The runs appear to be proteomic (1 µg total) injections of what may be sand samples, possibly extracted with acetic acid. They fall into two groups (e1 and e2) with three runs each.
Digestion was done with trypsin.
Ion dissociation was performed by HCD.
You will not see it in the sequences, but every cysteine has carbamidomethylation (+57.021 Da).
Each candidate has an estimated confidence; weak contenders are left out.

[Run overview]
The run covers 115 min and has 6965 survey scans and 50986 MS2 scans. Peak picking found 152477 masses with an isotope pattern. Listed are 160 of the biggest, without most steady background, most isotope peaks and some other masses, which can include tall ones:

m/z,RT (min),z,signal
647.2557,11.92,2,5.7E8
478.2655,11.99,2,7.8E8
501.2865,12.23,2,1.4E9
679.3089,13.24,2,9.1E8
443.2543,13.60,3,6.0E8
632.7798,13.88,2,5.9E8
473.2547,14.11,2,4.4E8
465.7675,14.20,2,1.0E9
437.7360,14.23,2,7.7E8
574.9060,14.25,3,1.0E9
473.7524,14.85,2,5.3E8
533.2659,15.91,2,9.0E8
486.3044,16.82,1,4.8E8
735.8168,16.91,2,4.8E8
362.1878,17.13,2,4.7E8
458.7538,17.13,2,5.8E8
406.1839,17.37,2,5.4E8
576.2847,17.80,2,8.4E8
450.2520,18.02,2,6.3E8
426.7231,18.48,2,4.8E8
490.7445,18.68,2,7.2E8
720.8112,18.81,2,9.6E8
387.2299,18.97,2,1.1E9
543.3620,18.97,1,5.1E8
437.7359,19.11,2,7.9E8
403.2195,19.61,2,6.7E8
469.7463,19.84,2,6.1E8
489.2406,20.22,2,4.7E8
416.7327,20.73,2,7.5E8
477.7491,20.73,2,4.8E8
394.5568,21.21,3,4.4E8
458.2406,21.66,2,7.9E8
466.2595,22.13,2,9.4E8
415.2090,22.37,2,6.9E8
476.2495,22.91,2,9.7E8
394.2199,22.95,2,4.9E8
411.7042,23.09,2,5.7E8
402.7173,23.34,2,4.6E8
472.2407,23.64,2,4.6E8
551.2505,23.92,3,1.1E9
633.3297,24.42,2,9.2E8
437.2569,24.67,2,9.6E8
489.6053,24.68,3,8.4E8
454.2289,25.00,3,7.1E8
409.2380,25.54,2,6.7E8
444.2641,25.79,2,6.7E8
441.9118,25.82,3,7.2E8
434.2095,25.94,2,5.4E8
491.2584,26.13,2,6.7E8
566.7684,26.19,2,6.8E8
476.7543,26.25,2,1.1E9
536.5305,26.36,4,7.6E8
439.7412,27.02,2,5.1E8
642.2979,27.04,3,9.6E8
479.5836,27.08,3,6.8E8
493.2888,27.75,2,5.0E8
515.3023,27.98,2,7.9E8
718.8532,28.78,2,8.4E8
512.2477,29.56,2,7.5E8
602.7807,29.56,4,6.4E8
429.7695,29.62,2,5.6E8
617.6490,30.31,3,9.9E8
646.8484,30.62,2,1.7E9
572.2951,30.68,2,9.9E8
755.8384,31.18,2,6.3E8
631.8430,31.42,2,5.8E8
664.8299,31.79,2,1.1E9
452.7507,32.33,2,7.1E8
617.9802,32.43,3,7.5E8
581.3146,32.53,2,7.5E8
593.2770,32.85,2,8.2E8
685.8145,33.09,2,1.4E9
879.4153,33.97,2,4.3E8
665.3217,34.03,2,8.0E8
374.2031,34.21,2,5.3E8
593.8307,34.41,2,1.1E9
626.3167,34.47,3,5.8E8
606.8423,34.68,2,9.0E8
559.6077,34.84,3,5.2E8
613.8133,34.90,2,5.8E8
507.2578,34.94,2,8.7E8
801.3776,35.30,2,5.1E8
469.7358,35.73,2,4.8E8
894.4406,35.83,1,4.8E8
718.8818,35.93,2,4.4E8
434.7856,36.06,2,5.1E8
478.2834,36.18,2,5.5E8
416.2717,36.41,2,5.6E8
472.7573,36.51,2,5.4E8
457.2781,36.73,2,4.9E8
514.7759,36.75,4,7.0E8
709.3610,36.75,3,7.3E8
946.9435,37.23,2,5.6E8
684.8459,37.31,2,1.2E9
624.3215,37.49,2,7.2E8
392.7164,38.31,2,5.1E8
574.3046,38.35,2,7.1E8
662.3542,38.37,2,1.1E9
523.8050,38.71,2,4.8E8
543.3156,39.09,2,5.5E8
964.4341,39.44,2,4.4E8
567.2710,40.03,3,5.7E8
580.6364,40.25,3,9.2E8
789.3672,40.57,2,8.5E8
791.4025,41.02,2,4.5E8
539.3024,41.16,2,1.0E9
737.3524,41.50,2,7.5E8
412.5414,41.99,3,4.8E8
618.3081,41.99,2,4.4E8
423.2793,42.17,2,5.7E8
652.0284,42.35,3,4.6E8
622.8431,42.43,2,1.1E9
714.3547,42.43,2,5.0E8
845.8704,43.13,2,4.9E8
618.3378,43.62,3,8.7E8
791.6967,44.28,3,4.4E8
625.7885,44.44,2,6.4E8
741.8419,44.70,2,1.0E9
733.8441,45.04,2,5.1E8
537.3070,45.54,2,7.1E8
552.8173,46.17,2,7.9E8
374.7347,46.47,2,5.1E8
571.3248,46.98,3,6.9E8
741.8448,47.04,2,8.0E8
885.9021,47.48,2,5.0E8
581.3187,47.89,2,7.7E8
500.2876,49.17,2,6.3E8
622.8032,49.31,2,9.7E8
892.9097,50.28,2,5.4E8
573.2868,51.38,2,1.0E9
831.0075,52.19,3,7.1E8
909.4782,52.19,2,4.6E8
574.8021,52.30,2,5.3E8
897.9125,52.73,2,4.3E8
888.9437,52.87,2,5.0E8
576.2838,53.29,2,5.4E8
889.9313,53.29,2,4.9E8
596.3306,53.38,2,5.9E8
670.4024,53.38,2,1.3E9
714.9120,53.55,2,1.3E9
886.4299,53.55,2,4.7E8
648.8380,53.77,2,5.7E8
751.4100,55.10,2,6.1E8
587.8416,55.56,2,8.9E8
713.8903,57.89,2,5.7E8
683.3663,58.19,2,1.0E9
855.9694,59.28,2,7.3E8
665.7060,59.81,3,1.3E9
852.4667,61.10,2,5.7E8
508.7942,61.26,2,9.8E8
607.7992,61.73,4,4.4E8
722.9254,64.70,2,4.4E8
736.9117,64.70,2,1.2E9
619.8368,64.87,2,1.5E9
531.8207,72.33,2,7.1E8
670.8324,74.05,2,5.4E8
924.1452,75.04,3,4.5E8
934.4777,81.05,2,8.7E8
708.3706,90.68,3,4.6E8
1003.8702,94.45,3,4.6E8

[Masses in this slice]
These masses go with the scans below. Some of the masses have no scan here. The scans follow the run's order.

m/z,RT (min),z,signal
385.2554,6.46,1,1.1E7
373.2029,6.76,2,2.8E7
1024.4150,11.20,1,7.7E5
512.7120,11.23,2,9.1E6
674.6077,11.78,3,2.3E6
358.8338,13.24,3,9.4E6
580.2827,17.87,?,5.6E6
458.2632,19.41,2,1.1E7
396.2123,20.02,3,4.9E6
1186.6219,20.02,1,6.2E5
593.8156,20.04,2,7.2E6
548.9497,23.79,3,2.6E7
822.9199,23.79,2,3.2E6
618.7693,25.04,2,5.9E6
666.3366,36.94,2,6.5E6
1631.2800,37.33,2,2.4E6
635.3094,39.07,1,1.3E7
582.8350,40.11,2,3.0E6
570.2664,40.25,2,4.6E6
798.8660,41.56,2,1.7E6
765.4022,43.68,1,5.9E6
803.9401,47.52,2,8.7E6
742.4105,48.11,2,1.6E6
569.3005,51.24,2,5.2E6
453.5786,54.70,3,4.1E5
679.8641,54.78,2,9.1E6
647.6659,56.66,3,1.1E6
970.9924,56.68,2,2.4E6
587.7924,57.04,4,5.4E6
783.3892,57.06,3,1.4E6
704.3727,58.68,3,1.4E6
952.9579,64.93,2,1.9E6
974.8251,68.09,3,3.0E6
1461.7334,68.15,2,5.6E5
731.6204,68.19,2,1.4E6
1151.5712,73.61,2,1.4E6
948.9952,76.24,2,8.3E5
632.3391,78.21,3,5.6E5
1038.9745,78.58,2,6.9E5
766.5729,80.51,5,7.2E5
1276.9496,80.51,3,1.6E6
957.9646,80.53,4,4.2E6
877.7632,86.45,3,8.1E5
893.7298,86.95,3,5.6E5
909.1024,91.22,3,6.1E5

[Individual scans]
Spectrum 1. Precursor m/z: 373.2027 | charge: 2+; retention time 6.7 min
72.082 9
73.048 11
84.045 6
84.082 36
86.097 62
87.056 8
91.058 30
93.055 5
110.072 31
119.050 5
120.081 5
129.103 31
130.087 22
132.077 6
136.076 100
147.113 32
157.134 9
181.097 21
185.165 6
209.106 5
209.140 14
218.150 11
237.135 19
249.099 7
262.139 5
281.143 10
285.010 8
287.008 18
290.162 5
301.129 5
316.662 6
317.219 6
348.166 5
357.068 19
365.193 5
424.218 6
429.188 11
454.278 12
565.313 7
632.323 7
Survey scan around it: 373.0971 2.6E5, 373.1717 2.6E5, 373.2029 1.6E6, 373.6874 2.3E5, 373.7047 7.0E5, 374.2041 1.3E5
Plausible peptides: unidentified

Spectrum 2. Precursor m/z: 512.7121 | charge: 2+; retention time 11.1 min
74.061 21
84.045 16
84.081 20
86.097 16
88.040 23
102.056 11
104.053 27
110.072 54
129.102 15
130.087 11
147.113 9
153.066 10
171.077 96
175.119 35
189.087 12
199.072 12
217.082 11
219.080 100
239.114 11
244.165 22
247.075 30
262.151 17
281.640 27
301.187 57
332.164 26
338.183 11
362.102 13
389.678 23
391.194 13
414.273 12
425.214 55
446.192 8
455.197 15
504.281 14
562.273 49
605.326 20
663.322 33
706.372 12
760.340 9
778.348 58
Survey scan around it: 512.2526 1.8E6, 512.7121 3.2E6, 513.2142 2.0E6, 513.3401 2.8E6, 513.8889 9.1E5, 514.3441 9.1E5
Plausible peptides:
* DMDTHSYR (prob. 99%)
Peak assignments:
74.061 21 Imm-T
84.045 16 none
84.081 20 none
86.097 16 none
88.040 23 a1
102.056 11 none
104.053 27 Imm-M
110.072 54 Imm-H
129.102 15 none
130.087 11 none
147.113 9 none
153.066 10 none
171.077 96 none
175.119 35 y1
189.087 12 none
199.072 12 none
217.082 11 none
219.080 100 a2
239.114 11 internal TH
244.165 22 none
247.075 30 b2
262.151 17 none
281.640 27 y4²⁺
301.187 57 none
332.164 26 y5²⁺
338.183 11 y2
362.102 13 b3
389.678 23 y6²⁺
391.194 13 none
414.273 12 none
425.214 55 y3
446.192 8 y7-H2O²⁺
455.197 15 y7²⁺
504.281 14 none
562.273 49 y4
605.326 20 none
663.322 33 y5
706.372 12 none
760.340 9 y6-H2O
778.348 58 y6
Probable second peptide in the scan: ESTTTLESR [z=2] - 217.082: b2, 262.151: y2, 391.194: y3, 504.281: y4, 605.326: y5, 706.372: y6

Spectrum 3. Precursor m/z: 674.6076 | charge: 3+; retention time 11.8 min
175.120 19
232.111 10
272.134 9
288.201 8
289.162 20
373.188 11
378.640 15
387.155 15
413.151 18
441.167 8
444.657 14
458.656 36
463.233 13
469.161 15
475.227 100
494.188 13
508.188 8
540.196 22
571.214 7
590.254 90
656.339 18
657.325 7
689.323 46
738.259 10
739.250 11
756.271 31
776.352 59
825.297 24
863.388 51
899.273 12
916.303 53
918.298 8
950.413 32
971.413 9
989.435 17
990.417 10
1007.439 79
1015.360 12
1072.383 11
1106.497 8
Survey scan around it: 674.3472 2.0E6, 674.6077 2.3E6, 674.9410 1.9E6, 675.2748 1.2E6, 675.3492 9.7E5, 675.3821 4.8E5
Plausible peptides:
* CNGHASECVGSSSVDGENR (prob. 99%)
Peak assignments:
175.120 19 y1
232.111 10 none
272.134 9 y2-NH3
288.201 8 none
289.162 20 y2
373.188 11 none
378.640 15 b7²⁺
387.155 15 none
413.151 18 none
441.167 8 a4
444.657 14 none
458.656 36 b8²⁺
463.233 13 none
469.161 15 b4
475.227 100 y4
494.188 13 none
508.188 8 b9²⁺
540.196 22 b5
571.214 7 b11-H2O²⁺
590.254 90 y5
656.339 18 none
657.325 7 none
689.323 46 y6
738.259 10 b7-H2O
739.250 11 b7-NH3
756.271 31 b7
776.352 59 y7
825.297 24 none
863.388 51 y8
899.273 12 b8-NH3
916.303 53 b8
918.298 8 none
950.413 32 y9
971.413 9 none
989.435 17 y10-H2O
990.417 10 y10-NH3
1007.439 79 y10
1015.360 12 b9
1072.383 11 b10
1106.497 8 y11

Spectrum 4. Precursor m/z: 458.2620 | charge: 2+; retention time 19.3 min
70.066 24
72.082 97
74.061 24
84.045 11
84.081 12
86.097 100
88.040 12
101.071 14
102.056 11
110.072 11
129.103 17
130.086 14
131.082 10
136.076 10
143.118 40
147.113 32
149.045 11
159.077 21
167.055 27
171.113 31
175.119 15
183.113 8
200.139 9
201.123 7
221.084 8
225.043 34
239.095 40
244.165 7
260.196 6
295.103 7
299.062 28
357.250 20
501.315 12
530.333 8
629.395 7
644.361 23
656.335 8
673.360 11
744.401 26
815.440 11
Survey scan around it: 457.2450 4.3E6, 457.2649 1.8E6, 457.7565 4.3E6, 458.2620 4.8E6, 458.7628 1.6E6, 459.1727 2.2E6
Plausible peptides:
* TGISAEPIK (prob. 99%)
Peak assignments:
70.066 24 Imm-P
72.082 97 none
74.061 24 a1
84.045 11 Imm-E-H2O
84.081 12 Imm-K-NH3
86.097 100 Imm-L/I
88.040 12 none
101.071 14 none
102.056 11 Imm-E
110.072 11 none
129.103 17 y1-H2O
130.086 14 y1-NH3
131.082 10 a2
136.076 10 none
143.118 40 none
147.113 32 y1
149.045 11 none
159.077 21 b2
167.055 27 none
171.113 31 none
175.119 15 none
183.113 8 none
200.139 9 none
201.123 7 none
221.084 8 none
225.043 34 none
239.095 40 none
244.165 7 a3
260.196 6 y2
295.103 7 none
299.062 28 none
357.250 20 y3
501.315 12 none
530.333 8 none
629.395 7 none
644.361 23 y6
656.335 8 none
673.360 11 none
744.401 26 none
815.440 11 none

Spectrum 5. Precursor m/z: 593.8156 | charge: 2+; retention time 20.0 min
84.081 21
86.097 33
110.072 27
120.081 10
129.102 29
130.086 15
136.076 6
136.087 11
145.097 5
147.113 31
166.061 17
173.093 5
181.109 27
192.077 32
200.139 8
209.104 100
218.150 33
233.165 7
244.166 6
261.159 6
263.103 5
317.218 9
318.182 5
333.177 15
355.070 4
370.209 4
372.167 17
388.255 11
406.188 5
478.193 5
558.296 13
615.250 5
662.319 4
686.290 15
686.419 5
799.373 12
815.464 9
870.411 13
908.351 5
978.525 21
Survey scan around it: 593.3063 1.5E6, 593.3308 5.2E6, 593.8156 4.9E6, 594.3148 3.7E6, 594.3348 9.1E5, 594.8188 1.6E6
Plausible peptides:
* AHYENALAVAK (prob. 99%)
Peak assignments:
84.081 21 Imm-K-NH3
86.097 33 Imm-L/I
110.072 27 Imm-H
120.081 10 none
129.102 29 y1-H2O
130.086 15 y1-NH3
136.076 6 Imm-Y
136.087 11 none
145.097 5 none
147.113 31 y1
166.061 17 none
173.093 5 none
181.109 27 a2
192.077 32 none
200.139 8 y2-H2O
209.104 100 b2
218.150 33 y2
233.165 7 none
244.166 6 none
261.159 6 none
263.103 5 none
317.218 9 y3
318.182 5 none
333.177 15 none
355.070 4 none
370.209 4 internal NALA
372.167 17 b3
388.255 11 y4
406.188 5 none
478.193 5 internal YENA
558.296 13 y10²⁺
615.250 5 b5
662.319 4 none
686.290 15 b6
686.419 5 y7
799.373 12 b7
815.464 9 y8
870.411 13 b8
908.351 5 none
978.525 21 y9

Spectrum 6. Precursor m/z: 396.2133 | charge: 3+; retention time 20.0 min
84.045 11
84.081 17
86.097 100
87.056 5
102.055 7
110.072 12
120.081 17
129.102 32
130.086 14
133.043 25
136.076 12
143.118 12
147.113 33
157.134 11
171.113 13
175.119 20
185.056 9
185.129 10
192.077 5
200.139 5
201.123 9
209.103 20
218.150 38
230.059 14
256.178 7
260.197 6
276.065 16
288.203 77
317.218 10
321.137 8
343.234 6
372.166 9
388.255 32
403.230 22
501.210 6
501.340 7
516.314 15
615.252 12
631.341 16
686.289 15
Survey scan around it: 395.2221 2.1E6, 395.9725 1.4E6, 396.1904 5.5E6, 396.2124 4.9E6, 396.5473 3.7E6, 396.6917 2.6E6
The same neutral mass as scan 5, in a different charge state and at about the same time. Recurring here: that scan's b2, b3, b5, b6, y1, y2, y3 and y4.
Plausible peptides:
* AHYENALAVAK (prob. 99%)
Peak assignments:
84.045 11 Imm-E-H2O
84.081 17 Imm-K-NH3
86.097 100 Imm-L/I
87.056 5 Imm-N
102.055 7 Imm-E
110.072 12 Imm-H
120.081 17 none
129.102 32 y1-H2O
130.086 14 y1-NH3
133.043 25 none
136.076 12 Imm-Y
143.118 12 internal AV-CO
147.113 33 y1
157.134 11 internal AL-CO
171.113 13 internal AV
175.119 20 none
185.056 9 none
185.129 10 internal AL
192.077 5 none
200.139 5 y2-H2O
201.123 9 y2-NH3
209.103 20 b2
218.150 38 y2
230.059 14 none
256.178 7 none
260.197 6 none
276.065 16 none
288.203 77 none
317.218 10 y3
321.137 8 none
343.234 6 none
372.166 9 b3
388.255 32 y4
403.230 22 none
501.210 6 b4
501.340 7 y5
516.314 15 none
615.252 12 b5
631.341 16 none
686.289 15 b6

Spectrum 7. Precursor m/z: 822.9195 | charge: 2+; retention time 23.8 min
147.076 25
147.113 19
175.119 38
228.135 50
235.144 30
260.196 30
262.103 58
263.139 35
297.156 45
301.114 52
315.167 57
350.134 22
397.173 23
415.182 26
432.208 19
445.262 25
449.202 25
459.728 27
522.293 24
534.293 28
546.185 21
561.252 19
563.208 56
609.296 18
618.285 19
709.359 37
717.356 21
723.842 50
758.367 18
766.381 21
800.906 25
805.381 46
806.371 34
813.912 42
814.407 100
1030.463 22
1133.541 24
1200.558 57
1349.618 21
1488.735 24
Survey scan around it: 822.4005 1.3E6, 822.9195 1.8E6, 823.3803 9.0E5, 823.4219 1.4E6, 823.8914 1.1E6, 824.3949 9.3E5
Plausible peptides:
* LNSIGLENTEENRR (prob. 99%)
Peak assignments:
147.076 25 none
147.113 19 none
175.119 38 y1
228.135 50 b2
235.144 30 none
260.196 30 none
262.103 58 none
263.139 35 none
297.156 45 b3-H2O
301.114 52 none
315.167 57 b3
350.134 22 none
397.173 23 none
415.182 26 none
432.208 19 none
445.262 25 y3
449.202 25 none
459.728 27 y7²⁺
522.293 24 none
534.293 28 none
546.185 21 none
561.252 19 none
563.208 56 none
609.296 18 y10²⁺
618.285 19 none
709.359 37 y12²⁺
717.356 21 none
723.842 50 none
758.367 18 none
766.381 21 y13²⁺
800.906 25 none
805.381 46 none
806.371 34 none
813.912 42 parent-H2O²⁺
814.407 100 parent-NH3²⁺
1030.463 22 y8-NH3
1133.541 24 none
1200.558 57 b11
1349.618 21 none
1488.735 24 none
Probable second peptide in the scan: ISPSESSEIVNNDQK [z=2] - 147.113: y1, 618.285: y5, 717.356: y6, 1133.541: y10, 1349.618: y12

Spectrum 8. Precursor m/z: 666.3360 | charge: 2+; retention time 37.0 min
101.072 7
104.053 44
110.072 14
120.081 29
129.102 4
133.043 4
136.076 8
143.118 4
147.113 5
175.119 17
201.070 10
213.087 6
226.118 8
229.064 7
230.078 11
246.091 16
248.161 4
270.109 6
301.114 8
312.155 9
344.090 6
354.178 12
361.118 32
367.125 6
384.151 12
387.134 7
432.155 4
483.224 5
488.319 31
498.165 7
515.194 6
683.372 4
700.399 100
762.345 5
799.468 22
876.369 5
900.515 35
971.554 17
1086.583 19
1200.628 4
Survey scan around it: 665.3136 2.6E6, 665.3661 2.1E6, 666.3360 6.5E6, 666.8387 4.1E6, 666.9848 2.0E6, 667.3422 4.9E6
Plausible peptides:
* MNDATVPDVITR (prob. 99%)
Peak assignments:
101.072 7 none
104.053 44 Imm-M
110.072 14 none
120.081 29 none
129.102 4 none
133.043 4 none
136.076 8 none
143.118 4 none
147.113 5 none
175.119 17 y1
201.070 10 none
213.087 6 internal PD
226.118 8 none
229.064 7 b2-NH3
230.078 11 internal ND
246.091 16 b2
248.161 4 none
270.109 6 none
301.114 8 internal NDA
312.155 9 internal VPD
344.090 6 b3-NH3
354.178 12 none
361.118 32 b3
367.125 6 none
384.151 12 none
387.134 7 none
432.155 4 b4
483.224 5 none
488.319 31 y4
498.165 7 none
515.194 6 b5-H2O
683.372 4 y6-NH3
700.399 100 y6
762.345 5 none
799.468 22 y7
876.369 5 none
900.515 35 y8
971.554 17 y9
1086.583 19 y10
1200.628 4 y11

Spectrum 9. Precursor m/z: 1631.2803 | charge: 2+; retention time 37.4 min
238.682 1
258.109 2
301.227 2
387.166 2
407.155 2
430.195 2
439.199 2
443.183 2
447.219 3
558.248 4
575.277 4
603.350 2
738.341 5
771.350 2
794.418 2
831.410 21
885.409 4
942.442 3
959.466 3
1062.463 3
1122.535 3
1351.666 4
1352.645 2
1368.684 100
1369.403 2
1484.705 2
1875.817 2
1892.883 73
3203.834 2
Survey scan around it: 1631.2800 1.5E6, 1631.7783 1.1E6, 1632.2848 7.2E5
Plausible peptides:
* MAQAAGPAGGGEPRTEAVGGEGPREPGAAGGAAGGSR (prob. 35%)
Peak assignments:
238.682 1 none
258.109 2 none
301.227 2 none
387.166 2 none
407.155 2 none
430.195 2 none
439.199 2 none
443.183 2 none
447.219 3 none
558.248 4 none
575.277 4 none
603.350 2 none
738.341 5 none
771.350 2 none
794.418 2 none
831.410 21 y11
885.409 4 none
942.442 3 none
959.466 3 none
1062.463 3 none
1122.535 3 none
1351.666 4 none
1352.645 2 b15
1368.684 100 none
1369.403 2 none
1484.705 2 none
1875.817 2 none
1892.883 73 y22-NH3
3203.834 2 none

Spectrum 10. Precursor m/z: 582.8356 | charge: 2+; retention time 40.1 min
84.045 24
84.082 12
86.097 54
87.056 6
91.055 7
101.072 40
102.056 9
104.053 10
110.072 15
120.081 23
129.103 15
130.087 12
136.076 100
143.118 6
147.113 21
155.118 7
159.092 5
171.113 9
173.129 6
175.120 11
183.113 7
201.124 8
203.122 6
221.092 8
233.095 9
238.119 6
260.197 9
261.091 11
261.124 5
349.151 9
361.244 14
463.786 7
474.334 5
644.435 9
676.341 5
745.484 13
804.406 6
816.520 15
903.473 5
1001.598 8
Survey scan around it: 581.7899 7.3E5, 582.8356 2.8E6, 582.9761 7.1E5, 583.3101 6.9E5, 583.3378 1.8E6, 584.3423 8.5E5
Plausible peptides:
* YGQATGLITLK (prob. 99%)
Peak assignments:
84.045 24 Imm-Q-NH3
84.082 12 Imm-K-NH3
86.097 54 Imm-L/I
87.056 6 none
91.055 7 none
101.072 40 Imm-Q
102.056 9 none
104.053 10 none
110.072 15 none
120.081 23 none
129.103 15 y1-H2O
130.087 12 y1-NH3
136.076 100 Imm-Y
143.118 6 internal GL-CO
147.113 21 y1
155.118 7 none
159.092 5 none
171.113 9 internal GL
173.129 6 none
175.120 11 none
183.113 7 none
201.124 8 none
203.122 6 none
221.092 8 b2
233.095 9 none
238.119 6 none
260.197 9 y2
261.091 11 none
261.124 5 none
349.151 9 b3
361.244 14 y3
463.786 7 y9-H2O²⁺
474.334 5 y4
644.435 9 y6
676.341 5 none
745.484 13 y7
804.406 6 none
816.520 15 y8
903.473 5 none
1001.598 8 y10

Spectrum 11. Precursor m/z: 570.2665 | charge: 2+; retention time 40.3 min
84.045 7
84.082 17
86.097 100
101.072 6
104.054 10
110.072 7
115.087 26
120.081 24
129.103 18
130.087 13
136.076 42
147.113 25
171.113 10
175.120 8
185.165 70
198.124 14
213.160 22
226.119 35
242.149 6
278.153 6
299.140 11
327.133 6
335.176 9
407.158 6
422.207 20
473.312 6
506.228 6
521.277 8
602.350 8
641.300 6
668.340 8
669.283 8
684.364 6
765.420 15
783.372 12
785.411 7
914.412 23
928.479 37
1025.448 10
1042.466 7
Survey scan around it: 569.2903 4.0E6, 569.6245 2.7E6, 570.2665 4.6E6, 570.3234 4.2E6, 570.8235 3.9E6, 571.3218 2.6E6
Plausible peptides:
* PQMDFVSGMK (prob. 99%)
Peak assignments:
84.045 7 Imm-Q-NH3
84.082 17 Imm-K-NH3
86.097 100 none
101.072 6 Imm-Q
104.054 10 Imm-M
110.072 7 none
115.087 26 none
120.081 24 Imm-F
129.103 18 y1-H2O
130.087 13 y1-NH3
136.076 42 none
147.113 25 y1
171.113 10 none
175.120 8 none
185.165 70 none
198.124 14 a2
213.160 22 none
226.119 35 b2
242.149 6 none
278.153 6 y2
299.140 11 none
327.133 6 none
335.176 9 y3
407.158 6 none
422.207 20 y4
473.312 6 none
506.228 6 none
521.277 8 y5
602.350 8 none
641.300 6 none
668.340 8 y6
669.283 8 none
684.364 6 none
765.420 15 none
783.372 12 y7
785.411 7 none
914.412 23 y8
928.479 37 none
1025.448 10 y9-NH3
1042.466 7 y9

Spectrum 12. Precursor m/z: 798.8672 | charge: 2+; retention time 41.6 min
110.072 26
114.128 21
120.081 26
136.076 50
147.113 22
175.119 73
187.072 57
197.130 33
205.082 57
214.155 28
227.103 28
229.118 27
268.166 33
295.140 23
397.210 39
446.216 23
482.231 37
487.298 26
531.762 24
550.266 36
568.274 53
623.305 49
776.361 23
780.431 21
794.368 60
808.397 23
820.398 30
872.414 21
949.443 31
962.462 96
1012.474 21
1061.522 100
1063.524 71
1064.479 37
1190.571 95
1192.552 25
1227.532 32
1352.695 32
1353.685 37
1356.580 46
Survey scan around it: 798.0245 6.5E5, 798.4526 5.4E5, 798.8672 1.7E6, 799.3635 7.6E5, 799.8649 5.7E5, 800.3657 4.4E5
Plausible peptides:
* AGPSPSAPEPAVEMADA (prob. 90%)
Peak assignments:
110.072 26 none
114.128 21 none
120.081 26 none
136.076 50 none
147.113 22 none
175.119 73 none
187.072 57 y2-H2O
197.130 33 none
205.082 57 y2
214.155 28 none
227.103 28 none
229.118 27 none
268.166 33 internal PAV
295.140 23 b4-H2O
397.210 39 internal EPAV
446.216 23 none
482.231 37 none
487.298 26 none
531.762 24 none
550.266 36 b7-H2O
568.274 53 b7
623.305 49 internal PEPAVE
776.361 23 b9-H2O
780.431 21 none
794.368 60 b9
808.397 23 none
820.398 30 none
872.414 21 none
949.443 31 none
962.462 96 b11
1012.474 21 none
1061.522 100 b12
1063.524 71 none
1064.479 37 none
1190.571 95 b13
1192.552 25 none
1227.532 32 none
1352.695 32 none
1353.685 37 none
1356.580 46 none

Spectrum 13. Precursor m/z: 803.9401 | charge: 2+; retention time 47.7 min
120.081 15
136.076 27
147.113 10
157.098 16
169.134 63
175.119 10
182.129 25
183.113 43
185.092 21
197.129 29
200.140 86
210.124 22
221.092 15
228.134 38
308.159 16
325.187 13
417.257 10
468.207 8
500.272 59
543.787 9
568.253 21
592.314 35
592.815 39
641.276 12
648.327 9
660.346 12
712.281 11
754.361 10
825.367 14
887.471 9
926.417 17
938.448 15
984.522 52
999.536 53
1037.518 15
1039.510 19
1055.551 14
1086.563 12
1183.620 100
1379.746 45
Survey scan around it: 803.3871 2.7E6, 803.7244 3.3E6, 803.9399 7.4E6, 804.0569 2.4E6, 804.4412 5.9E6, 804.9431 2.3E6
Plausible peptides:
* QVPVPSPADDEILVK (prob. 90%)
Peak assignments:
120.081 15 none
136.076 27 none
147.113 10 y1
157.098 16 internal PS-CO
169.134 63 internal VP-CO
175.119 10 none
182.129 25 none
183.113 43 none
185.092 21 internal PS
197.129 29 internal VP
200.140 86 a2
210.124 22 b2-H2O
221.092 15 none
228.134 38 b2
308.159 16 b3-NH3
325.187 13 b3
417.257 10 none
468.207 8 internal PSPAD
500.272 59 y9²⁺
543.787 9 y10²⁺
568.253 21 none
592.314 35 y11²⁺
592.815 39 y11²⁺+i
641.276 12 internal PADDEI
648.327 9 none
660.346 12 none
712.281 11 none
754.361 10 none
825.367 14 none
887.471 9 none
926.417 17 none
938.448 15 none
984.522 52 none
999.536 53 y9
1037.518 15 none
1039.510 19 none
1055.551 14 none
1086.563 12 y10
1183.620 100 y11
1379.746 45 y13

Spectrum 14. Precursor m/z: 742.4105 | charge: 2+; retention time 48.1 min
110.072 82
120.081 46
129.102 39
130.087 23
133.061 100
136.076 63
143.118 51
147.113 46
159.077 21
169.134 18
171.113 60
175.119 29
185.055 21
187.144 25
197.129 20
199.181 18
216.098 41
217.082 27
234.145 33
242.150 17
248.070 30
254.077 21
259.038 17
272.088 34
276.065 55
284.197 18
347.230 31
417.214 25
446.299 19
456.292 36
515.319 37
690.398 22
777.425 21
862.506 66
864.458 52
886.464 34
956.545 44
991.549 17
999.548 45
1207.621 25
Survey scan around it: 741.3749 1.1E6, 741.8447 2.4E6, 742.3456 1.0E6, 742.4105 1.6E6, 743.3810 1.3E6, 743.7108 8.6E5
Plausible peptides:
* GLSQVIADNAPSAIK (prob. 90%)
Peak assignments:
110.072 82 none
120.081 46 none
129.102 39 y1-H2O
130.087 23 y1-NH3
133.061 100 none
136.076 63 none
143.118 51 a2
147.113 46 y1
159.077 21 none
169.134 18 none
171.113 60 b2
175.119 29 none
185.055 21 none
187.144 25 none
197.129 20 none
199.181 18 none
216.098 41 none
217.082 27 none
234.145 33 none
242.150 17 none
248.070 30 none
254.077 21 none
259.038 17 none
272.088 34 none
276.065 55 none
284.197 18 internal VIA
347.230 31 none
417.214 25 none
446.299 19 none
456.292 36 none
515.319 37 y5
690.398 22 none
777.425 21 none
862.506 66 none
864.458 52 none
886.464 34 y9
956.545 44 none
991.549 17 none
999.548 45 y10
1207.621 25 none
Probable second peptide in the scan: DCSEEPTFAVLSK [z=2] - 234.145: y2, 276.065: b2, 347.230: y3, 446.299: y4, 862.506: y8, 991.549: y9, 1207.621: y11

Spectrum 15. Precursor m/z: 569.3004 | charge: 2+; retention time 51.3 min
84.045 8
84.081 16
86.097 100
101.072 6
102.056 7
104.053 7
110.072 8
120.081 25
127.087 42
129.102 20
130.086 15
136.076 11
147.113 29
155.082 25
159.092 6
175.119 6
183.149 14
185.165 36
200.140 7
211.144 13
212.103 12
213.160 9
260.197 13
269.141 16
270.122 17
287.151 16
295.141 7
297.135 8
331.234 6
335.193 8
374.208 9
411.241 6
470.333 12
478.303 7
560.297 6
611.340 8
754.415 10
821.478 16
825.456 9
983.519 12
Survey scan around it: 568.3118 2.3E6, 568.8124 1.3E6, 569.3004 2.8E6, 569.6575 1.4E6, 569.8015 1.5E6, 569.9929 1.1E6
Plausible peptides:
* GPGTAFEFALK (prob. 99%)
Peak assignments:
84.045 8 Imm-E-H2O
84.081 16 Imm-K-NH3
86.097 100 Imm-L/I
101.072 6 none
102.056 7 Imm-E
104.053 7 none
110.072 8 none
120.081 25 Imm-F
127.087 42 a2
129.102 20 y1-H2O
130.086 15 y1-NH3
136.076 11 none
147.113 29 y1
155.082 25 b2
159.092 6 none
175.119 6 none
183.149 14 none
185.165 36 none
200.140 7 none
211.144 13 none
212.103 12 b3
213.160 9 none
260.197 13 y2
269.141 16 none
270.122 17 none
287.151 16 none
295.141 7 b4-H2O
297.135 8 none
331.234 6 y3
335.193 8 none
374.208 9 none
411.241 6 none
470.333 12 none
478.303 7 y4
560.297 6 parent-H2O²⁺
611.340 8 none
754.415 10 y6
821.478 16 none
825.456 9 y7
983.519 12 y9

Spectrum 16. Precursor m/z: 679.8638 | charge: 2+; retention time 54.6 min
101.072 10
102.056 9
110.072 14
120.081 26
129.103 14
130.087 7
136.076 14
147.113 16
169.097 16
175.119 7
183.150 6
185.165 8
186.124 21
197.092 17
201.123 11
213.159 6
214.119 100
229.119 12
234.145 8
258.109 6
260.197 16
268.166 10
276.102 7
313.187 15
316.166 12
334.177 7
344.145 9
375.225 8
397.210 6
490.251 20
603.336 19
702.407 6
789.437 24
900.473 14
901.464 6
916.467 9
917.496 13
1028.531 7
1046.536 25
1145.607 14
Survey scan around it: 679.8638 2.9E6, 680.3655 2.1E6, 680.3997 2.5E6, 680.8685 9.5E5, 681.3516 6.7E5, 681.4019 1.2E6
Plausible peptides:
* VNVEQSVIDDLK (prob. 99%)
Peak assignments:
101.072 10 Imm-Q
102.056 9 Imm-E
110.072 14 none
120.081 26 none
129.103 14 y1-H2O
130.087 7 y1-NH3
136.076 14 none
147.113 16 y1
169.097 16 none
175.119 7 none
183.150 6 none
185.165 8 internal VI-CO
186.124 21 a2
197.092 17 b2-NH3
201.123 11 internal VE-CO
213.159 6 internal VI
214.119 100 b2
229.119 12 internal VE
234.145 8 none
258.109 6 internal EQ
260.197 16 y2
268.166 10 none
276.102 7 none
313.187 15 b3
316.166 12 none
334.177 7 none
344.145 9 internal IDD
375.225 8 y3
397.210 6 none
490.251 20 y4
603.336 19 y5
702.407 6 y6
789.437 24 y7
900.473 14 y8-NH3
901.464 6 none
916.467 9 none
917.496 13 y8
1028.531 7 y9-H2O
1046.536 25 y9
1145.607 14 y10

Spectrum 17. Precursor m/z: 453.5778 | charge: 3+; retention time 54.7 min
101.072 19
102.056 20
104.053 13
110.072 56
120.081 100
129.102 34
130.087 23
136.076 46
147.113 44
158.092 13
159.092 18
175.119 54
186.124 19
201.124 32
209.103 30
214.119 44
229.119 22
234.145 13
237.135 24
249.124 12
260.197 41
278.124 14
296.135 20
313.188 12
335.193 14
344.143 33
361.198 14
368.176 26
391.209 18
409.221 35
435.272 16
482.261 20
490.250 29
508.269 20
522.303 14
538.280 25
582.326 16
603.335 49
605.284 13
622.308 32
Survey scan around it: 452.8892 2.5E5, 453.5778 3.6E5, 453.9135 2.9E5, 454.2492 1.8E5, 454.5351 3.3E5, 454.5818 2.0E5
Same neutral mass as scan 16, at another charge and at about the same time. Shared peaks include scan 16's b2, b3, y1, y2, y4 and y5.
Plausible peptides:
* VNVEQSVIDDLK (prob. 99%)
Peak assignments:
101.072 19 Imm-Q
102.056 20 Imm-E
104.053 13 none
110.072 56 none
120.081 100 none
129.102 34 y1-H2O
130.087 23 y1-NH3
136.076 46 none
147.113 44 y1
158.092 13 none
159.092 18 none
175.119 54 none
186.124 19 a2
201.124 32 none
209.103 30 none
214.119 44 b2
229.119 22 none
234.145 13 none
237.135 24 none
249.124 12 none
260.197 41 y2
278.124 14 none
296.135 20 none
313.188 12 b3
335.193 14 none
344.143 33 internal IDD
361.198 14 none
368.176 26 none
391.209 18 none
409.221 35 none
435.272 16 none
482.261 20 none
490.250 29 y4
508.269 20 none
522.303 14 none
538.280 25 none
582.326 16 none
603.335 49 y5
605.284 13 none
622.308 32 none

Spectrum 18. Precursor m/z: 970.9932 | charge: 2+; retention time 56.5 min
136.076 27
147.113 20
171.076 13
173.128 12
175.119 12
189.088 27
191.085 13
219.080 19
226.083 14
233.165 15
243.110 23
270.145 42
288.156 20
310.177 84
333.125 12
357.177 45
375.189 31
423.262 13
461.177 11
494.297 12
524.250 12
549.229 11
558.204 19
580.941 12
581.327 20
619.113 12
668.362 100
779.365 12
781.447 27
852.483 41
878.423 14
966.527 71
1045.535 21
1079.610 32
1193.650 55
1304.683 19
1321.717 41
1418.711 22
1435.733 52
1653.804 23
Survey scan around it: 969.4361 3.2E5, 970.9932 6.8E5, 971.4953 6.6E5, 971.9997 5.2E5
Plausible peptides:
* STVSMNQNLNAISSAIYK (prob. 99%)
Peak assignments:
136.076 27 Imm-Y
147.113 20 y1
171.076 13 b2-H2O
173.128 12 none
175.119 12 none
189.088 27 b2
191.085 13 internal SM-CO
219.080 19 internal SM
226.083 14 none
233.165 15 none
243.110 23 internal NQ
270.145 42 b3-H2O
288.156 20 b3
310.177 84 y2
333.125 12 internal SMN
357.177 45 b4-H2O
375.189 31 b4
423.262 13 y3
461.177 11 none
494.297 12 y4
524.250 12 none
549.229 11 none
558.204 19 none
580.941 12 none
581.327 20 y5
619.113 12 none
668.362 100 y6
779.365 12 none
781.447 27 y7
852.483 41 y8
878.423 14 none
966.527 71 y9
1045.535 21 none
1079.610 32 y10
1193.650 55 y11
1304.683 19 y12-NH3
1321.717 41 y12
1418.711 22 y13-NH3
1435.733 52 y13
1653.804 23 y15

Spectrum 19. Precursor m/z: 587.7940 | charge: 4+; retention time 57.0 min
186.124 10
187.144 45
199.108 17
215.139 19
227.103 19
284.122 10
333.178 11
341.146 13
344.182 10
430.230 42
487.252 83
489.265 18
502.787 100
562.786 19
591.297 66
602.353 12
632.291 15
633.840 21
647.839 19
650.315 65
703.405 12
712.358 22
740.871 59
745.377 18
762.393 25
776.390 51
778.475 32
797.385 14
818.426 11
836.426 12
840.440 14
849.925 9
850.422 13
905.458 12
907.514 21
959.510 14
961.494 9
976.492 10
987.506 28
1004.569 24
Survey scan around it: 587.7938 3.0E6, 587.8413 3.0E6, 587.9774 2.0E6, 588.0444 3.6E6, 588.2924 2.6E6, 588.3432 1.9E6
Plausible peptides:
* WREPSLAFHGIEGAFYGPGEK (prob. 99%)
Peak assignments:
186.124 10 none
187.144 45 none
199.108 17 internal EP-CO
215.139 19 none
227.103 19 internal EP
284.122 10 internal PGE
333.178 11 y3
341.146 13 internal GPGE
344.182 10 none
430.230 42 y4
487.252 83 y5
489.265 18 none
502.787 100 none
562.786 19 b9²⁺
591.297 66 b10²⁺
602.353 12 none
632.291 15 none
633.840 21 none
647.839 19 b11²⁺
650.315 65 y6
703.405 12 none
712.358 22 b12²⁺
740.871 59 b13²⁺
745.377 18 none
762.393 25 none
776.390 51 b14²⁺
778.475 32 none
797.385 14 y7
818.426 11 none
836.426 12 none
840.440 14 b7
849.925 9 b15²⁺
850.422 13 b15²⁺+i
905.458 12 none
907.514 21 none
959.510 14 a8
961.494 9 none
976.492 10 none
987.506 28 b8
1004.569 24 none
Probable second peptide in the scan: TITLEVEASDTIENVK [z=3] - 215.139: b2, 489.265: y4, 602.353: y5, 703.405: y6, 818.426: y7, 905.458: y8, 976.492: y9

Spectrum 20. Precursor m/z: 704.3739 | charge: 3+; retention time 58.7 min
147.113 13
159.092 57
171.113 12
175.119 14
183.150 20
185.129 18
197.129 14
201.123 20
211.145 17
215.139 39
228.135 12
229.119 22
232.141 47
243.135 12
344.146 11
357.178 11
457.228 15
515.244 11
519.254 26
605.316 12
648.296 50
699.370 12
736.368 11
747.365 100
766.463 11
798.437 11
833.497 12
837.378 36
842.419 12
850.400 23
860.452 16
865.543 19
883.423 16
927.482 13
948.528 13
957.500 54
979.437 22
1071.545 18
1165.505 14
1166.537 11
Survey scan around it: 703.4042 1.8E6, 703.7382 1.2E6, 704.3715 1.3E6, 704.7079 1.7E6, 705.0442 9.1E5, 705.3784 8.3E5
Plausible peptides:
* IAVDATQVEINPLVETADGR (prob. 99%)
Peak assignments:
147.113 13 none
159.092 57 none
171.113 12 internal AV
175.119 14 y1
183.150 20 internal PL-CO
185.129 18 b2
197.129 14 none
201.123 20 internal VE-CO
211.145 17 internal PL
215.139 39 internal EI-CO
228.135 12 internal QV
229.119 22 internal VE
232.141 47 y2
243.135 12 internal EI
344.146 11 none
357.178 11 internal QVE
457.228 15 none
515.244 11 none
519.254 26 y5
605.316 12 none
648.296 50 y6
699.370 12 b7
736.368 11 none
747.365 100 y7
766.463 11 none
798.437 11 b8
833.497 12 none
837.378 36 none
842.419 12 none
850.400 23 none
860.452 16 y8
865.543 19 none
883.423 16 none
927.482 13 b9
948.528 13 none
957.500 54 y9
979.437 22 none
1071.545 18 y10
1165.505 14 none
1166.537 11 none

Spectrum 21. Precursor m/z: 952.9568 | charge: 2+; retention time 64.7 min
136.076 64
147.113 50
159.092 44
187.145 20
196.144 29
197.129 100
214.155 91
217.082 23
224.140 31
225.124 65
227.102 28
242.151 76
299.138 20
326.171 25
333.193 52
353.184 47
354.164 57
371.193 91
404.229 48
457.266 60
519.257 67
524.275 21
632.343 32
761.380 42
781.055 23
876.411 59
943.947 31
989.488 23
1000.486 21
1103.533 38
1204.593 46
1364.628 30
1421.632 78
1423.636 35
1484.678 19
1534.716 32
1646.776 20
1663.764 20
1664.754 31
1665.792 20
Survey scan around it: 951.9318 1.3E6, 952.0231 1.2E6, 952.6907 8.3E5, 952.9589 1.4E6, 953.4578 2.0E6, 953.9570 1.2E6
Plausible peptides:
* QLELGCTNLDEIDAWK (prob. 99%)
Peak assignments:
136.076 64 none
147.113 50 y1
159.092 44 Imm-W
187.145 20 none
196.144 29 none
197.129 100 none
214.155 91 a2
217.082 23 none
224.140 31 b2-H2O
225.124 65 b2-NH3
227.102 28 none
242.151 76 b2
299.138 20 none
326.171 25 none
333.193 52 y2
353.184 47 b3-H2O
354.164 57 b3-NH3
371.193 91 b3
404.229 48 y3
457.266 60 none
519.257 67 y4
524.275 21 b5-NH3
632.343 32 y5
761.380 42 y6
781.055 23 none
876.411 59 y7
943.947 31 parent-H2O²⁺
989.488 23 y8
1000.486 21 none
1103.533 38 y9
1204.593 46 y10
1364.628 30 y11
1421.632 78 y12
1423.636 35 none
1484.678 19 b13-NH3
1534.716 32 y13
1646.776 20 none
1663.764 20 y14
1664.754 31 y14+i
1665.792 20 none

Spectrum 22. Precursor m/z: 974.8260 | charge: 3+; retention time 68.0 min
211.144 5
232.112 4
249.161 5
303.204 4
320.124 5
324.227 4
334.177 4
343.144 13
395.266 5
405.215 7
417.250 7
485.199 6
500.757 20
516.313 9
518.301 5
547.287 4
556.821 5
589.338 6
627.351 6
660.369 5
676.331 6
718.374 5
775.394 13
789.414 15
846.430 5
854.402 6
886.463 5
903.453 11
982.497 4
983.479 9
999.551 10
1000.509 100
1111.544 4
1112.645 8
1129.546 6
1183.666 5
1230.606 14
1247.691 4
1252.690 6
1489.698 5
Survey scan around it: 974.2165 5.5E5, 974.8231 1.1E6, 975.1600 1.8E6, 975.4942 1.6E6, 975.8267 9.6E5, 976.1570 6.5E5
Plausible peptides:
* YLGALAAEPIIASYCVTEPGAGSDVNGVK (prob. 99%)
Peak assignments:
211.144 5 internal PI
232.112 4 none
249.161 5 a2
303.204 4 y3
320.124 5 none
324.227 4 internal PII
334.177 4 b3
343.144 13 none
395.266 5 internal PIIA
405.215 7 b4
417.250 7 y4
485.199 6 internal PGAGSD
500.757 20 y11²⁺
516.313 9 y5
518.301 5 b5
547.287 4 none
556.821 5 none
589.338 6 b6
627.351 6 none
660.369 5 b7
676.331 6 none
718.374 5 y7
775.394 13 y8
789.414 15 b8
846.430 5 y9
854.402 6 none
886.463 5 b9
903.453 11 y10
982.497 4 y11-H2O
983.479 9 y11-NH3
999.551 10 b10
1000.509 100 y11
1111.544 4 y12-H2O
1112.645 8 b11
1129.546 6 y12
1183.666 5 b12
1230.606 14 y13
1247.691 4 none
1252.690 6 b13-H2O
1489.698 5 y15

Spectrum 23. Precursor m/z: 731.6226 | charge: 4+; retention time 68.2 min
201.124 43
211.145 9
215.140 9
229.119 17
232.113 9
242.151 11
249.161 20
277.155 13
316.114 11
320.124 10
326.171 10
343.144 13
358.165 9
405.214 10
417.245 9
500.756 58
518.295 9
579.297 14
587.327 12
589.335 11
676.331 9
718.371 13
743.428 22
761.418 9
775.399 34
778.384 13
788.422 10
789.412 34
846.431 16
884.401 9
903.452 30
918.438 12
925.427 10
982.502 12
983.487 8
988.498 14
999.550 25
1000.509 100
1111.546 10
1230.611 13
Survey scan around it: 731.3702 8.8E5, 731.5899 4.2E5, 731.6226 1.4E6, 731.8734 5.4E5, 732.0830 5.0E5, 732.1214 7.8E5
Plausible peptides:
* YLGALAAEPIIASYCVTEPGAGSDVNGVK isolated at M+1 (prob. 90%)
Peak assignments:
201.124 43 internal VT
211.145 9 internal PI
215.140 9 none
229.119 17 none
232.113 9 none
242.151 11 internal LGA
249.161 20 a2
277.155 13 b2
316.114 11 none
320.124 10 none
326.171 10 none
343.144 13 none
358.165 9 none
405.214 10 b4
417.245 9 y4
500.756 58 y11²⁺
518.295 9 b5
579.297 14 none
587.327 12 none
589.335 11 b6
676.331 9 none
718.371 13 y7
743.428 22 none
761.418 9 a8
775.399 34 y8
778.384 13 none
788.422 10 none
789.412 34 b8
846.431 16 y9
884.401 9 none
903.452 30 y10
918.438 12 none
925.427 10 none
982.502 12 y11-H2O
983.487 8 y11-NH3
988.498 14 none
999.550 25 b10
1000.509 100 y11
1111.546 10 y12-H2O
1230.611 13 y13

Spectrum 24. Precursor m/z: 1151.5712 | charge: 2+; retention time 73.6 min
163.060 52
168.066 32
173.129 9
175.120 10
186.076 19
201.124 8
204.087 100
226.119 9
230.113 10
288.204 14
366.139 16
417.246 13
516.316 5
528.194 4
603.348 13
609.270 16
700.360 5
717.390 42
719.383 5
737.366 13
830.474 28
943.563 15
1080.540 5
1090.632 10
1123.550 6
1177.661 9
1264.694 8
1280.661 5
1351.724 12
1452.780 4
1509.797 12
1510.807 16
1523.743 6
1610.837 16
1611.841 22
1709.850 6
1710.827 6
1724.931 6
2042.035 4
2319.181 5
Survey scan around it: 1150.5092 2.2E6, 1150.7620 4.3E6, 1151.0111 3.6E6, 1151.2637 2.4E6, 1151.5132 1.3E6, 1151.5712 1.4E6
Plausible peptides:
* TVTQYWNESLTELKPQMSF (prob. 90%)
Peak assignments:
163.060 52 none
168.066 32 none
173.129 9 a2
175.120 10 none
186.076 19 none
201.124 8 b2
204.087 100 none
226.119 9 none
230.113 10 none
288.204 14 none
366.139 16 none
417.246 13 none
516.316 5 none
528.194 4 none
603.348 13 none
609.270 16 y5
700.360 5 none
717.390 42 none
719.383 5 none
737.366 13 y6
830.474 28 none
943.563 15 none
1080.540 5 y9
1090.632 10 none
1123.550 6 none
1177.661 9 none
1264.694 8 none
1280.661 5 y11
1351.724 12 none
1452.780 4 none
1509.797 12 none
1510.807 16 none
1523.743 6 y13
1610.837 16 none
1611.841 22 none
1709.850 6 none
1710.827 6 none
1724.931 6 none
2042.035 4 none
2319.181 5 none

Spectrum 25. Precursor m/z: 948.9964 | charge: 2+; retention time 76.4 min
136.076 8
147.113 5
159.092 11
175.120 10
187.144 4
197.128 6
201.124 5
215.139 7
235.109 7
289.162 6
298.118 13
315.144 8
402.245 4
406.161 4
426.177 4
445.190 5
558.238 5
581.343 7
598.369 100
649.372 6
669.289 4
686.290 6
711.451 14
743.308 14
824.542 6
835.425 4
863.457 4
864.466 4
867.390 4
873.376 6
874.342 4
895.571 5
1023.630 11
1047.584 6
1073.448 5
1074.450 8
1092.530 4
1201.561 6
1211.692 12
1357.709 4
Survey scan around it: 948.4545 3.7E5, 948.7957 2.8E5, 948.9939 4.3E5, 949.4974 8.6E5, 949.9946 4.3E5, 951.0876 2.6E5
Plausible peptides:
* (ac)-SWQNQGMQALIPVINR (prob. 99%)
Peak assignments:
136.076 8 none
147.113 5 none
159.092 11 Imm-W
175.120 10 y1
187.144 4 none
197.128 6 internal PV
201.124 5 none
215.139 7 none
235.109 7 none
289.162 6 y2
298.118 13 b2-H2O
315.144 8 internal WQ
402.245 4 y3
406.161 4 none
426.177 4 b3-H2O
445.190 5 internal QGMQ
558.238 5 b4
581.343 7 y5-NH3
598.369 100 y5
649.372 6 none
669.289 4 none
686.290 6 b5
711.451 14 y6
743.308 14 b6
824.542 6 y7
835.425 4 none
863.457 4 none
864.466 4 none
867.390 4 none
873.376 6 none
874.342 4 b7
895.571 5 y8
1023.630 11 y9
1047.584 6 none
1073.448 5 b9
1074.450 8 none
1092.530 4 none
1201.561 6 none
1211.692 12 y11
1357.709 4 none

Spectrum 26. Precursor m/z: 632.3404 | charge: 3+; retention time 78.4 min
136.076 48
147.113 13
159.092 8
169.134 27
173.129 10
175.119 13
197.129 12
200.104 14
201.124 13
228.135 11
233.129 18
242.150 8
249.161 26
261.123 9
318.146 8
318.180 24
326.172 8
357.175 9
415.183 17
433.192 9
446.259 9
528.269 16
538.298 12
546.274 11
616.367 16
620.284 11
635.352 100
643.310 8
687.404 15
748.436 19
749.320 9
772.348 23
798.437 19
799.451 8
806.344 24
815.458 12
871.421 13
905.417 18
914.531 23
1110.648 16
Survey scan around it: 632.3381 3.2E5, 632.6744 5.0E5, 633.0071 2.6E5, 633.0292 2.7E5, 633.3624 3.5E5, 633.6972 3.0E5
Plausible peptides:
* YLPYGPVEEVLPYLSR (prob. 90%)
Peak assignments:
136.076 48 Imm-Y
147.113 13 none
159.092 8 none
169.134 27 none
173.129 10 none
175.119 13 y1
197.129 12 none
200.104 14 none
201.124 13 none
228.135 11 none
233.129 18 none
242.150 8 none
249.161 26 a2
261.123 9 none
318.146 8 internal PYG
318.180 24 y5²⁺
326.172 8 internal PVE
357.175 9 none
415.183 17 none
433.192 9 none
446.259 9 none
528.269 16 none
538.298 12 y4
546.274 11 none
616.367 16 none
620.284 11 none
635.352 100 y5
643.310 8 internal PYGPVE
687.404 15 none
748.436 19 y6
749.320 9 none
772.348 23 none
798.437 19 none
799.451 8 none
806.344 24 none
815.458 12 none
871.421 13 none
905.417 18 none
914.531 23 none
1110.648 16 none
Probable second peptide in the scan: TTETILQPVVQAGLDALK [z=3] - 147.113: y1, 433.192: b4, 446.259: y4, 546.274: b5, 616.367: y6, 687.404: y7, 815.458: y8, 914.531: y9, 1110.648: y11

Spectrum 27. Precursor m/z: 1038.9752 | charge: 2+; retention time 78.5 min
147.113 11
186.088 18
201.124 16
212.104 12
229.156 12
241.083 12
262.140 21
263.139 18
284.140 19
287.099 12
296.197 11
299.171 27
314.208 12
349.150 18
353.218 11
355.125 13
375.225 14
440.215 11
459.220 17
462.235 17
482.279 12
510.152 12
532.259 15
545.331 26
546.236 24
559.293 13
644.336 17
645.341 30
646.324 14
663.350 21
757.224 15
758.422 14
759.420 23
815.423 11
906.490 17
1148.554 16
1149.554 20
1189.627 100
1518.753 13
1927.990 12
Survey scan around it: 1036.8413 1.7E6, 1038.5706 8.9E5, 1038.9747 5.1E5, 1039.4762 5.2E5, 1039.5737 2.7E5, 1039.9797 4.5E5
Plausible peptides:
* EENGDDDLPWFDVGIIDK (prob. 90%)
Peak assignments:
147.113 11 y1
186.088 18 none
201.124 16 none
212.104 12 none
229.156 12 none
241.083 12 b2-H2O
262.140 21 y2
263.139 18 none
284.140 19 none
287.099 12 internal NGD
296.197 11 none
299.171 27 none
314.208 12 none
349.150 18 none
353.218 11 none
355.125 13 b3-H2O
375.225 14 y3
440.215 11 none
459.220 17 none
462.235 17 none
482.279 12 none
510.152 12 none
532.259 15 none
545.331 26 y5
546.236 24 internal PWFD
559.293 13 none
644.336 17 none
645.341 30 none
646.324 14 none
663.350 21 none
757.224 15 b7-H2O
758.422 14 none
759.420 23 y7
815.423 11 none
906.490 17 y8
1148.554 16 none
1149.554 20 none
1189.627 100 y10
1518.753 13 none
1927.990 12 none

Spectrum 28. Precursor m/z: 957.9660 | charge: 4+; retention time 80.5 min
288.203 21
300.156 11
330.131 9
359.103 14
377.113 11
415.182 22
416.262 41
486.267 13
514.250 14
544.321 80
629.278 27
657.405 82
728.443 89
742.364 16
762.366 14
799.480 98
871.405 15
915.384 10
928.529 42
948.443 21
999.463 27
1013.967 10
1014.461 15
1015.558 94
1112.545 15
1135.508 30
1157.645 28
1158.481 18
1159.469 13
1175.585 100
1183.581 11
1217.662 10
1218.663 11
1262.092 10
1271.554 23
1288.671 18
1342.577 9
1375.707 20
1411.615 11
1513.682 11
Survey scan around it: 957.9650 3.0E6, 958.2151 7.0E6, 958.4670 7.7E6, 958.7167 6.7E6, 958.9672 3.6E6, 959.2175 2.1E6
Plausible peptides:
* LADDVDLEQIANECHGFVGADLASLCSEAALQQIR (prob. 99%)
Peak assignments:
288.203 21 y2
300.156 11 b3
330.131 9 internal DDV
359.103 14 internal CSE-H2O
377.113 11 internal CSE
415.182 22 b4
416.262 41 y3
486.267 13 none
514.250 14 b5
544.321 80 y4
629.278 27 b6
657.405 82 y5
728.443 89 y6
742.364 16 b7
762.366 14 none
799.480 98 y7
871.405 15 b8
915.384 10 none
928.529 42 y8
948.443 21 none
999.463 27 b9
1013.967 10 b18²⁺
1014.461 15 b18²⁺+i
1015.558 94 y9
1112.545 15 b10
1135.508 30 b21²⁺
1157.645 28 none
1158.481 18 none
1159.469 13 none
1175.585 100 y10
1183.581 11 b11
1217.662 10 none
1218.663 11 none
1262.092 10 none
1271.554 23 none
1288.671 18 y11
1342.577 9 none
1375.707 20 y12
1411.615 11 none
1513.682 11 none

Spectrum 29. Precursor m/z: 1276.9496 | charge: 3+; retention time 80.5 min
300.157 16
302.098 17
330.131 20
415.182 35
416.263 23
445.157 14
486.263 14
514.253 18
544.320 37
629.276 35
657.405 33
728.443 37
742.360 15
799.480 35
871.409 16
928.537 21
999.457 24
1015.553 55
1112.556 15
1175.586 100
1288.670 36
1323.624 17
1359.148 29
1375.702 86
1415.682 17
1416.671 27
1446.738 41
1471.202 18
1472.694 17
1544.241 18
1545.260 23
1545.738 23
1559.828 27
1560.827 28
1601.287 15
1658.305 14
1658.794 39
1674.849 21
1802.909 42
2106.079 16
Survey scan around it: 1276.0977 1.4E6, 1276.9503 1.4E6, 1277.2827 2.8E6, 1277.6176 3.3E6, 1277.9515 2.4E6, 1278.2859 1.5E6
Same neutral mass as scan 28, in a different charge state and at about the same time. Shared peaks include that scan's y4, y5, y6, y7, y9, y10, y11 and y12.
Plausible peptides:
* LADDVDLEQIANECHGFVGADLASLCSEAALQQIR (prob. 99%)
Peak assignments:
300.157 16 b3
302.098 17 internal ADD
330.131 20 internal DDV
415.182 35 b4
416.263 23 y3
445.157 14 internal DDVD
486.263 14 none
514.253 18 b5
544.320 37 y4
629.276 35 b6
657.405 33 y5
728.443 37 y6
742.360 15 b7
799.480 35 y7
871.409 16 b8
928.537 21 none
999.457 24 b9
1015.553 55 y9
1112.556 15 b10
1175.586 100 y10
1288.670 36 y11
1323.624 17 y24²⁺
1359.148 29 y25²⁺
1375.702 86 y12
1415.682 17 y26²⁺
1416.671 27 none
1446.738 41 y13
1471.202 18 y27-NH3²⁺
1472.694 17 none
1544.241 18 y28²⁺
1545.260 23 none
1545.738 23 none
1559.828 27 y14
1560.827 28 y14+i
1601.287 15 none
1658.305 14 y30²⁺
1658.794 39 y30²⁺+i
1674.849 21 y15
1802.909 42 y17
2106.079 16 y20

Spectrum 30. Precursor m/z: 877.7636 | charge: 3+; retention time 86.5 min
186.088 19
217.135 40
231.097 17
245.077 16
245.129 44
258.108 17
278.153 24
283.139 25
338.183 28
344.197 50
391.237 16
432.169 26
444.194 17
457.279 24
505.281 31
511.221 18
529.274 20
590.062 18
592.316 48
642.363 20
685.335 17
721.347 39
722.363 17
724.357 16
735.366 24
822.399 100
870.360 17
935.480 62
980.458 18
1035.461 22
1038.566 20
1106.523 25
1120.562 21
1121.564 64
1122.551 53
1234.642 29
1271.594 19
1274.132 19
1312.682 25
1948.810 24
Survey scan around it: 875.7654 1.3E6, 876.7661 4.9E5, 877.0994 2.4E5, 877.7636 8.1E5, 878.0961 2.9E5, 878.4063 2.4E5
Plausible peptides:
* NAPFVIYDEATSSLDAITESNIMK isolated at M+2 (prob. 99%)
Peak assignments:
186.088 19 b2
217.135 40 internal PF-CO
231.097 17 internal TE
245.077 16 internal DE
245.129 44 internal PF
258.108 17 none
278.153 24 y2
283.139 25 b3
338.183 28 none
344.197 50 internal PFV
391.237 16 y3
432.169 26 internal TESN
444.194 17 none
457.279 24 internal PFVI
505.281 31 y4
511.221 18 none
529.274 20 b5
590.062 18 none
592.316 48 y5
642.363 20 b6
685.335 17 none
721.347 39 y6
722.363 17 none
724.357 16 none
735.366 24 internal PFVIYD
822.399 100 y7
870.360 17 none
935.480 62 y8
980.458 18 none
1035.461 22 none
1038.566 20 none
1106.523 25 none
1120.562 21 none
1121.564 64 y10
1122.551 53 none
1234.642 29 y11
1271.594 19 none
1274.132 19 none
1312.682 25 none
1948.810 24 none

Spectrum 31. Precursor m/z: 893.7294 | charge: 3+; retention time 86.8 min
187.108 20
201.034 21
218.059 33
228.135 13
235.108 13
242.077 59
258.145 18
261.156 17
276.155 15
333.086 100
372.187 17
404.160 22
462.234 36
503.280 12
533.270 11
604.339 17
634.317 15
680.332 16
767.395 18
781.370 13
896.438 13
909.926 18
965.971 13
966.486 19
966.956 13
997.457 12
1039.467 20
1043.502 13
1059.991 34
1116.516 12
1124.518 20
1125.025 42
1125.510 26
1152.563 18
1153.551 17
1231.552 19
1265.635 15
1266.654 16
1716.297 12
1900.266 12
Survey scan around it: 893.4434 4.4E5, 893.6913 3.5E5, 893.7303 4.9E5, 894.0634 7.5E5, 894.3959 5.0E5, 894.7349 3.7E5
Plausible peptides:
* GCDVEGMLDQDGHLLEEFTAWEK (prob. 99%)
Peak assignments:
187.108 20 none
201.034 21 none
218.059 33 b2
228.135 13 none
235.108 13 none
242.077 59 none
258.145 18 y2-H2O
261.156 17 none
276.155 15 y2
333.086 100 b3
372.187 17 none
404.160 22 none
462.234 36 y3
503.280 12 none
533.270 11 y4
604.339 17 none
634.317 15 y5
680.332 16 none
767.395 18 none
781.370 13 none
896.438 13 none
909.926 18 none
965.971 13 y16²⁺
966.486 19 none
966.956 13 none
997.457 12 none
1039.467 20 y8
1043.502 13 none
1059.991 34 y18²⁺
1116.516 12 none
1124.518 20 y19²⁺
1125.025 42 y19²⁺+i
1125.510 26 none
1152.563 18 y9
1153.551 17 none
1231.552 19 y21²⁺
1265.635 15 y10
1266.654 16 none
1716.297 12 none
1900.266 12 none

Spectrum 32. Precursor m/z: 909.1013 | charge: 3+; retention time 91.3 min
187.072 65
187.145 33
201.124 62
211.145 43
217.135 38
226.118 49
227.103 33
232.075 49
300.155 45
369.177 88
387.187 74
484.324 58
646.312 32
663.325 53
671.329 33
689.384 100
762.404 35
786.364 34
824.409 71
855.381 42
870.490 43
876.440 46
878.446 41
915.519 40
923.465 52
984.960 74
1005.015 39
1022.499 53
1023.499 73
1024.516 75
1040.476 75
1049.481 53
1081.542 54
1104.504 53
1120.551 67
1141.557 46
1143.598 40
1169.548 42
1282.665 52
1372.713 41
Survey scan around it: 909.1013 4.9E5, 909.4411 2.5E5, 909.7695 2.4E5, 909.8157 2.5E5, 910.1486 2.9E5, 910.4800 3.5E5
Plausible peptides:
* DALSLQQFLSDCDELREWIEEK isolated at M+1 (prob. 60%)
Peak assignments:
187.072 65 b2
187.145 33 none
201.124 62 none
211.145 43 none
217.135 38 none
226.118 49 none
227.103 33 none
232.075 49 none
300.155 45 b3
369.177 88 b4-H2O
387.187 74 b4
484.324 58 none
646.312 32 none
663.325 53 none
671.329 33 none
689.384 100 none
762.404 35 none
786.364 34 none
824.409 71 none
855.381 42 none
870.490 43 none
876.440 46 none
878.446 41 none
915.519 40 none
923.465 52 none
984.960 74 y15²⁺
1005.015 39 none
1022.499 53 none
1023.499 73 none
1024.516 75 none
1040.476 75 y16-NH3²⁺
1049.481 53 none
1081.542 54 none
1104.504 53 y17-NH3²⁺
1120.551 67 none
1141.557 46 none
1143.598 40 none
1169.548 42 y18²⁺
1282.665 52 none
1372.713 41 none

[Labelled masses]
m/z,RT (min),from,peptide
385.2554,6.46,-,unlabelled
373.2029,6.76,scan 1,unlabelled
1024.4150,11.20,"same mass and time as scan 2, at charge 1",DMDTHSYR
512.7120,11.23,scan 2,DMDTHSYR
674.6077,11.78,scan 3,CNGHASECVGSSSVDGENR
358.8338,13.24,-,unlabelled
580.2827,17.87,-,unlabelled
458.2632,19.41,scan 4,TGISAEPIK
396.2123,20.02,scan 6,AHYENALAVAK
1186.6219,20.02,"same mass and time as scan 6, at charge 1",AHYENALAVAK
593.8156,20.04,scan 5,AHYENALAVAK
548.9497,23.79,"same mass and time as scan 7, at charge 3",LNSIGLENTEENRR
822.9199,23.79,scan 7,LNSIGLENTEENRR
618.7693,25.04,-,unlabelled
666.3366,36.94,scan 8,MNDATVPDVITR
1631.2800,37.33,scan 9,MAQAAGPAGGGEPRTEAVGGEGPREPGAAGGAAGGSR (only a guess)
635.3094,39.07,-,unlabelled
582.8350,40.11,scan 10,YGQATGLITLK
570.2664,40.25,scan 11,PQMDFVSGMK
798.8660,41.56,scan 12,AGPSPSAPEPAVEMADA
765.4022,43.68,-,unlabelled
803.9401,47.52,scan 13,QVPVPSPADDEILVK
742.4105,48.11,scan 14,GLSQVIADNAPSAIK
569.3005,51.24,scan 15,GPGTAFEFALK
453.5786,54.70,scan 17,VNVEQSVIDDLK
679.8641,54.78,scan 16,VNVEQSVIDDLK
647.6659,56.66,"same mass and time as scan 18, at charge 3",STVSMNQNLNAISSAIYK
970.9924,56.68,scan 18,STVSMNQNLNAISSAIYK
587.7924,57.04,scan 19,WREPSLAFHGIEGAFYGPGEK
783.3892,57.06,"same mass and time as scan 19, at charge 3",WREPSLAFHGIEGAFYGPGEK
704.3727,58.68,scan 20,IAVDATQVEINPLVETADGR
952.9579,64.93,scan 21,QLELGCTNLDEIDAWK
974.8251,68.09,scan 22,YLGALAAEPIIASYCVTEPGAGSDVNGVK
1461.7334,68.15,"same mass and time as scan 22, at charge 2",YLGALAAEPIIASYCVTEPGAGSDVNGVK
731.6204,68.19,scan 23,YLGALAAEPIIASYCVTEPGAGSDVNGVK isolated at M+1
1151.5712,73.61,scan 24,TVTQYWNESLTELKPQMSF
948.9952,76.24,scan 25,(ac)-SWQNQGMQALIPVINR
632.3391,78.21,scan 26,YLPYGPVEEVLPYLSR
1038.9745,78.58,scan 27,EENGDDDLPWFDVGIIDK
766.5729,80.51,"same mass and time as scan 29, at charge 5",LADDVDLEQIANECHGFVGADLASLCSEAALQQIR
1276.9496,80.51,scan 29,LADDVDLEQIANECHGFVGADLASLCSEAALQQIR
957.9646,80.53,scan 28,LADDVDLEQIANECHGFVGADLASLCSEAALQQIR
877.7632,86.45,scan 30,NAPFVIYDEATSSLDAITESNIMK isolated at M+2
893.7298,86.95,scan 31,GCDVEGMLDQDGHLLEEFTAWEK
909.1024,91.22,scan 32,DALSLQQFLSDCDELREWIEEK isolated at M+1 (uncertain)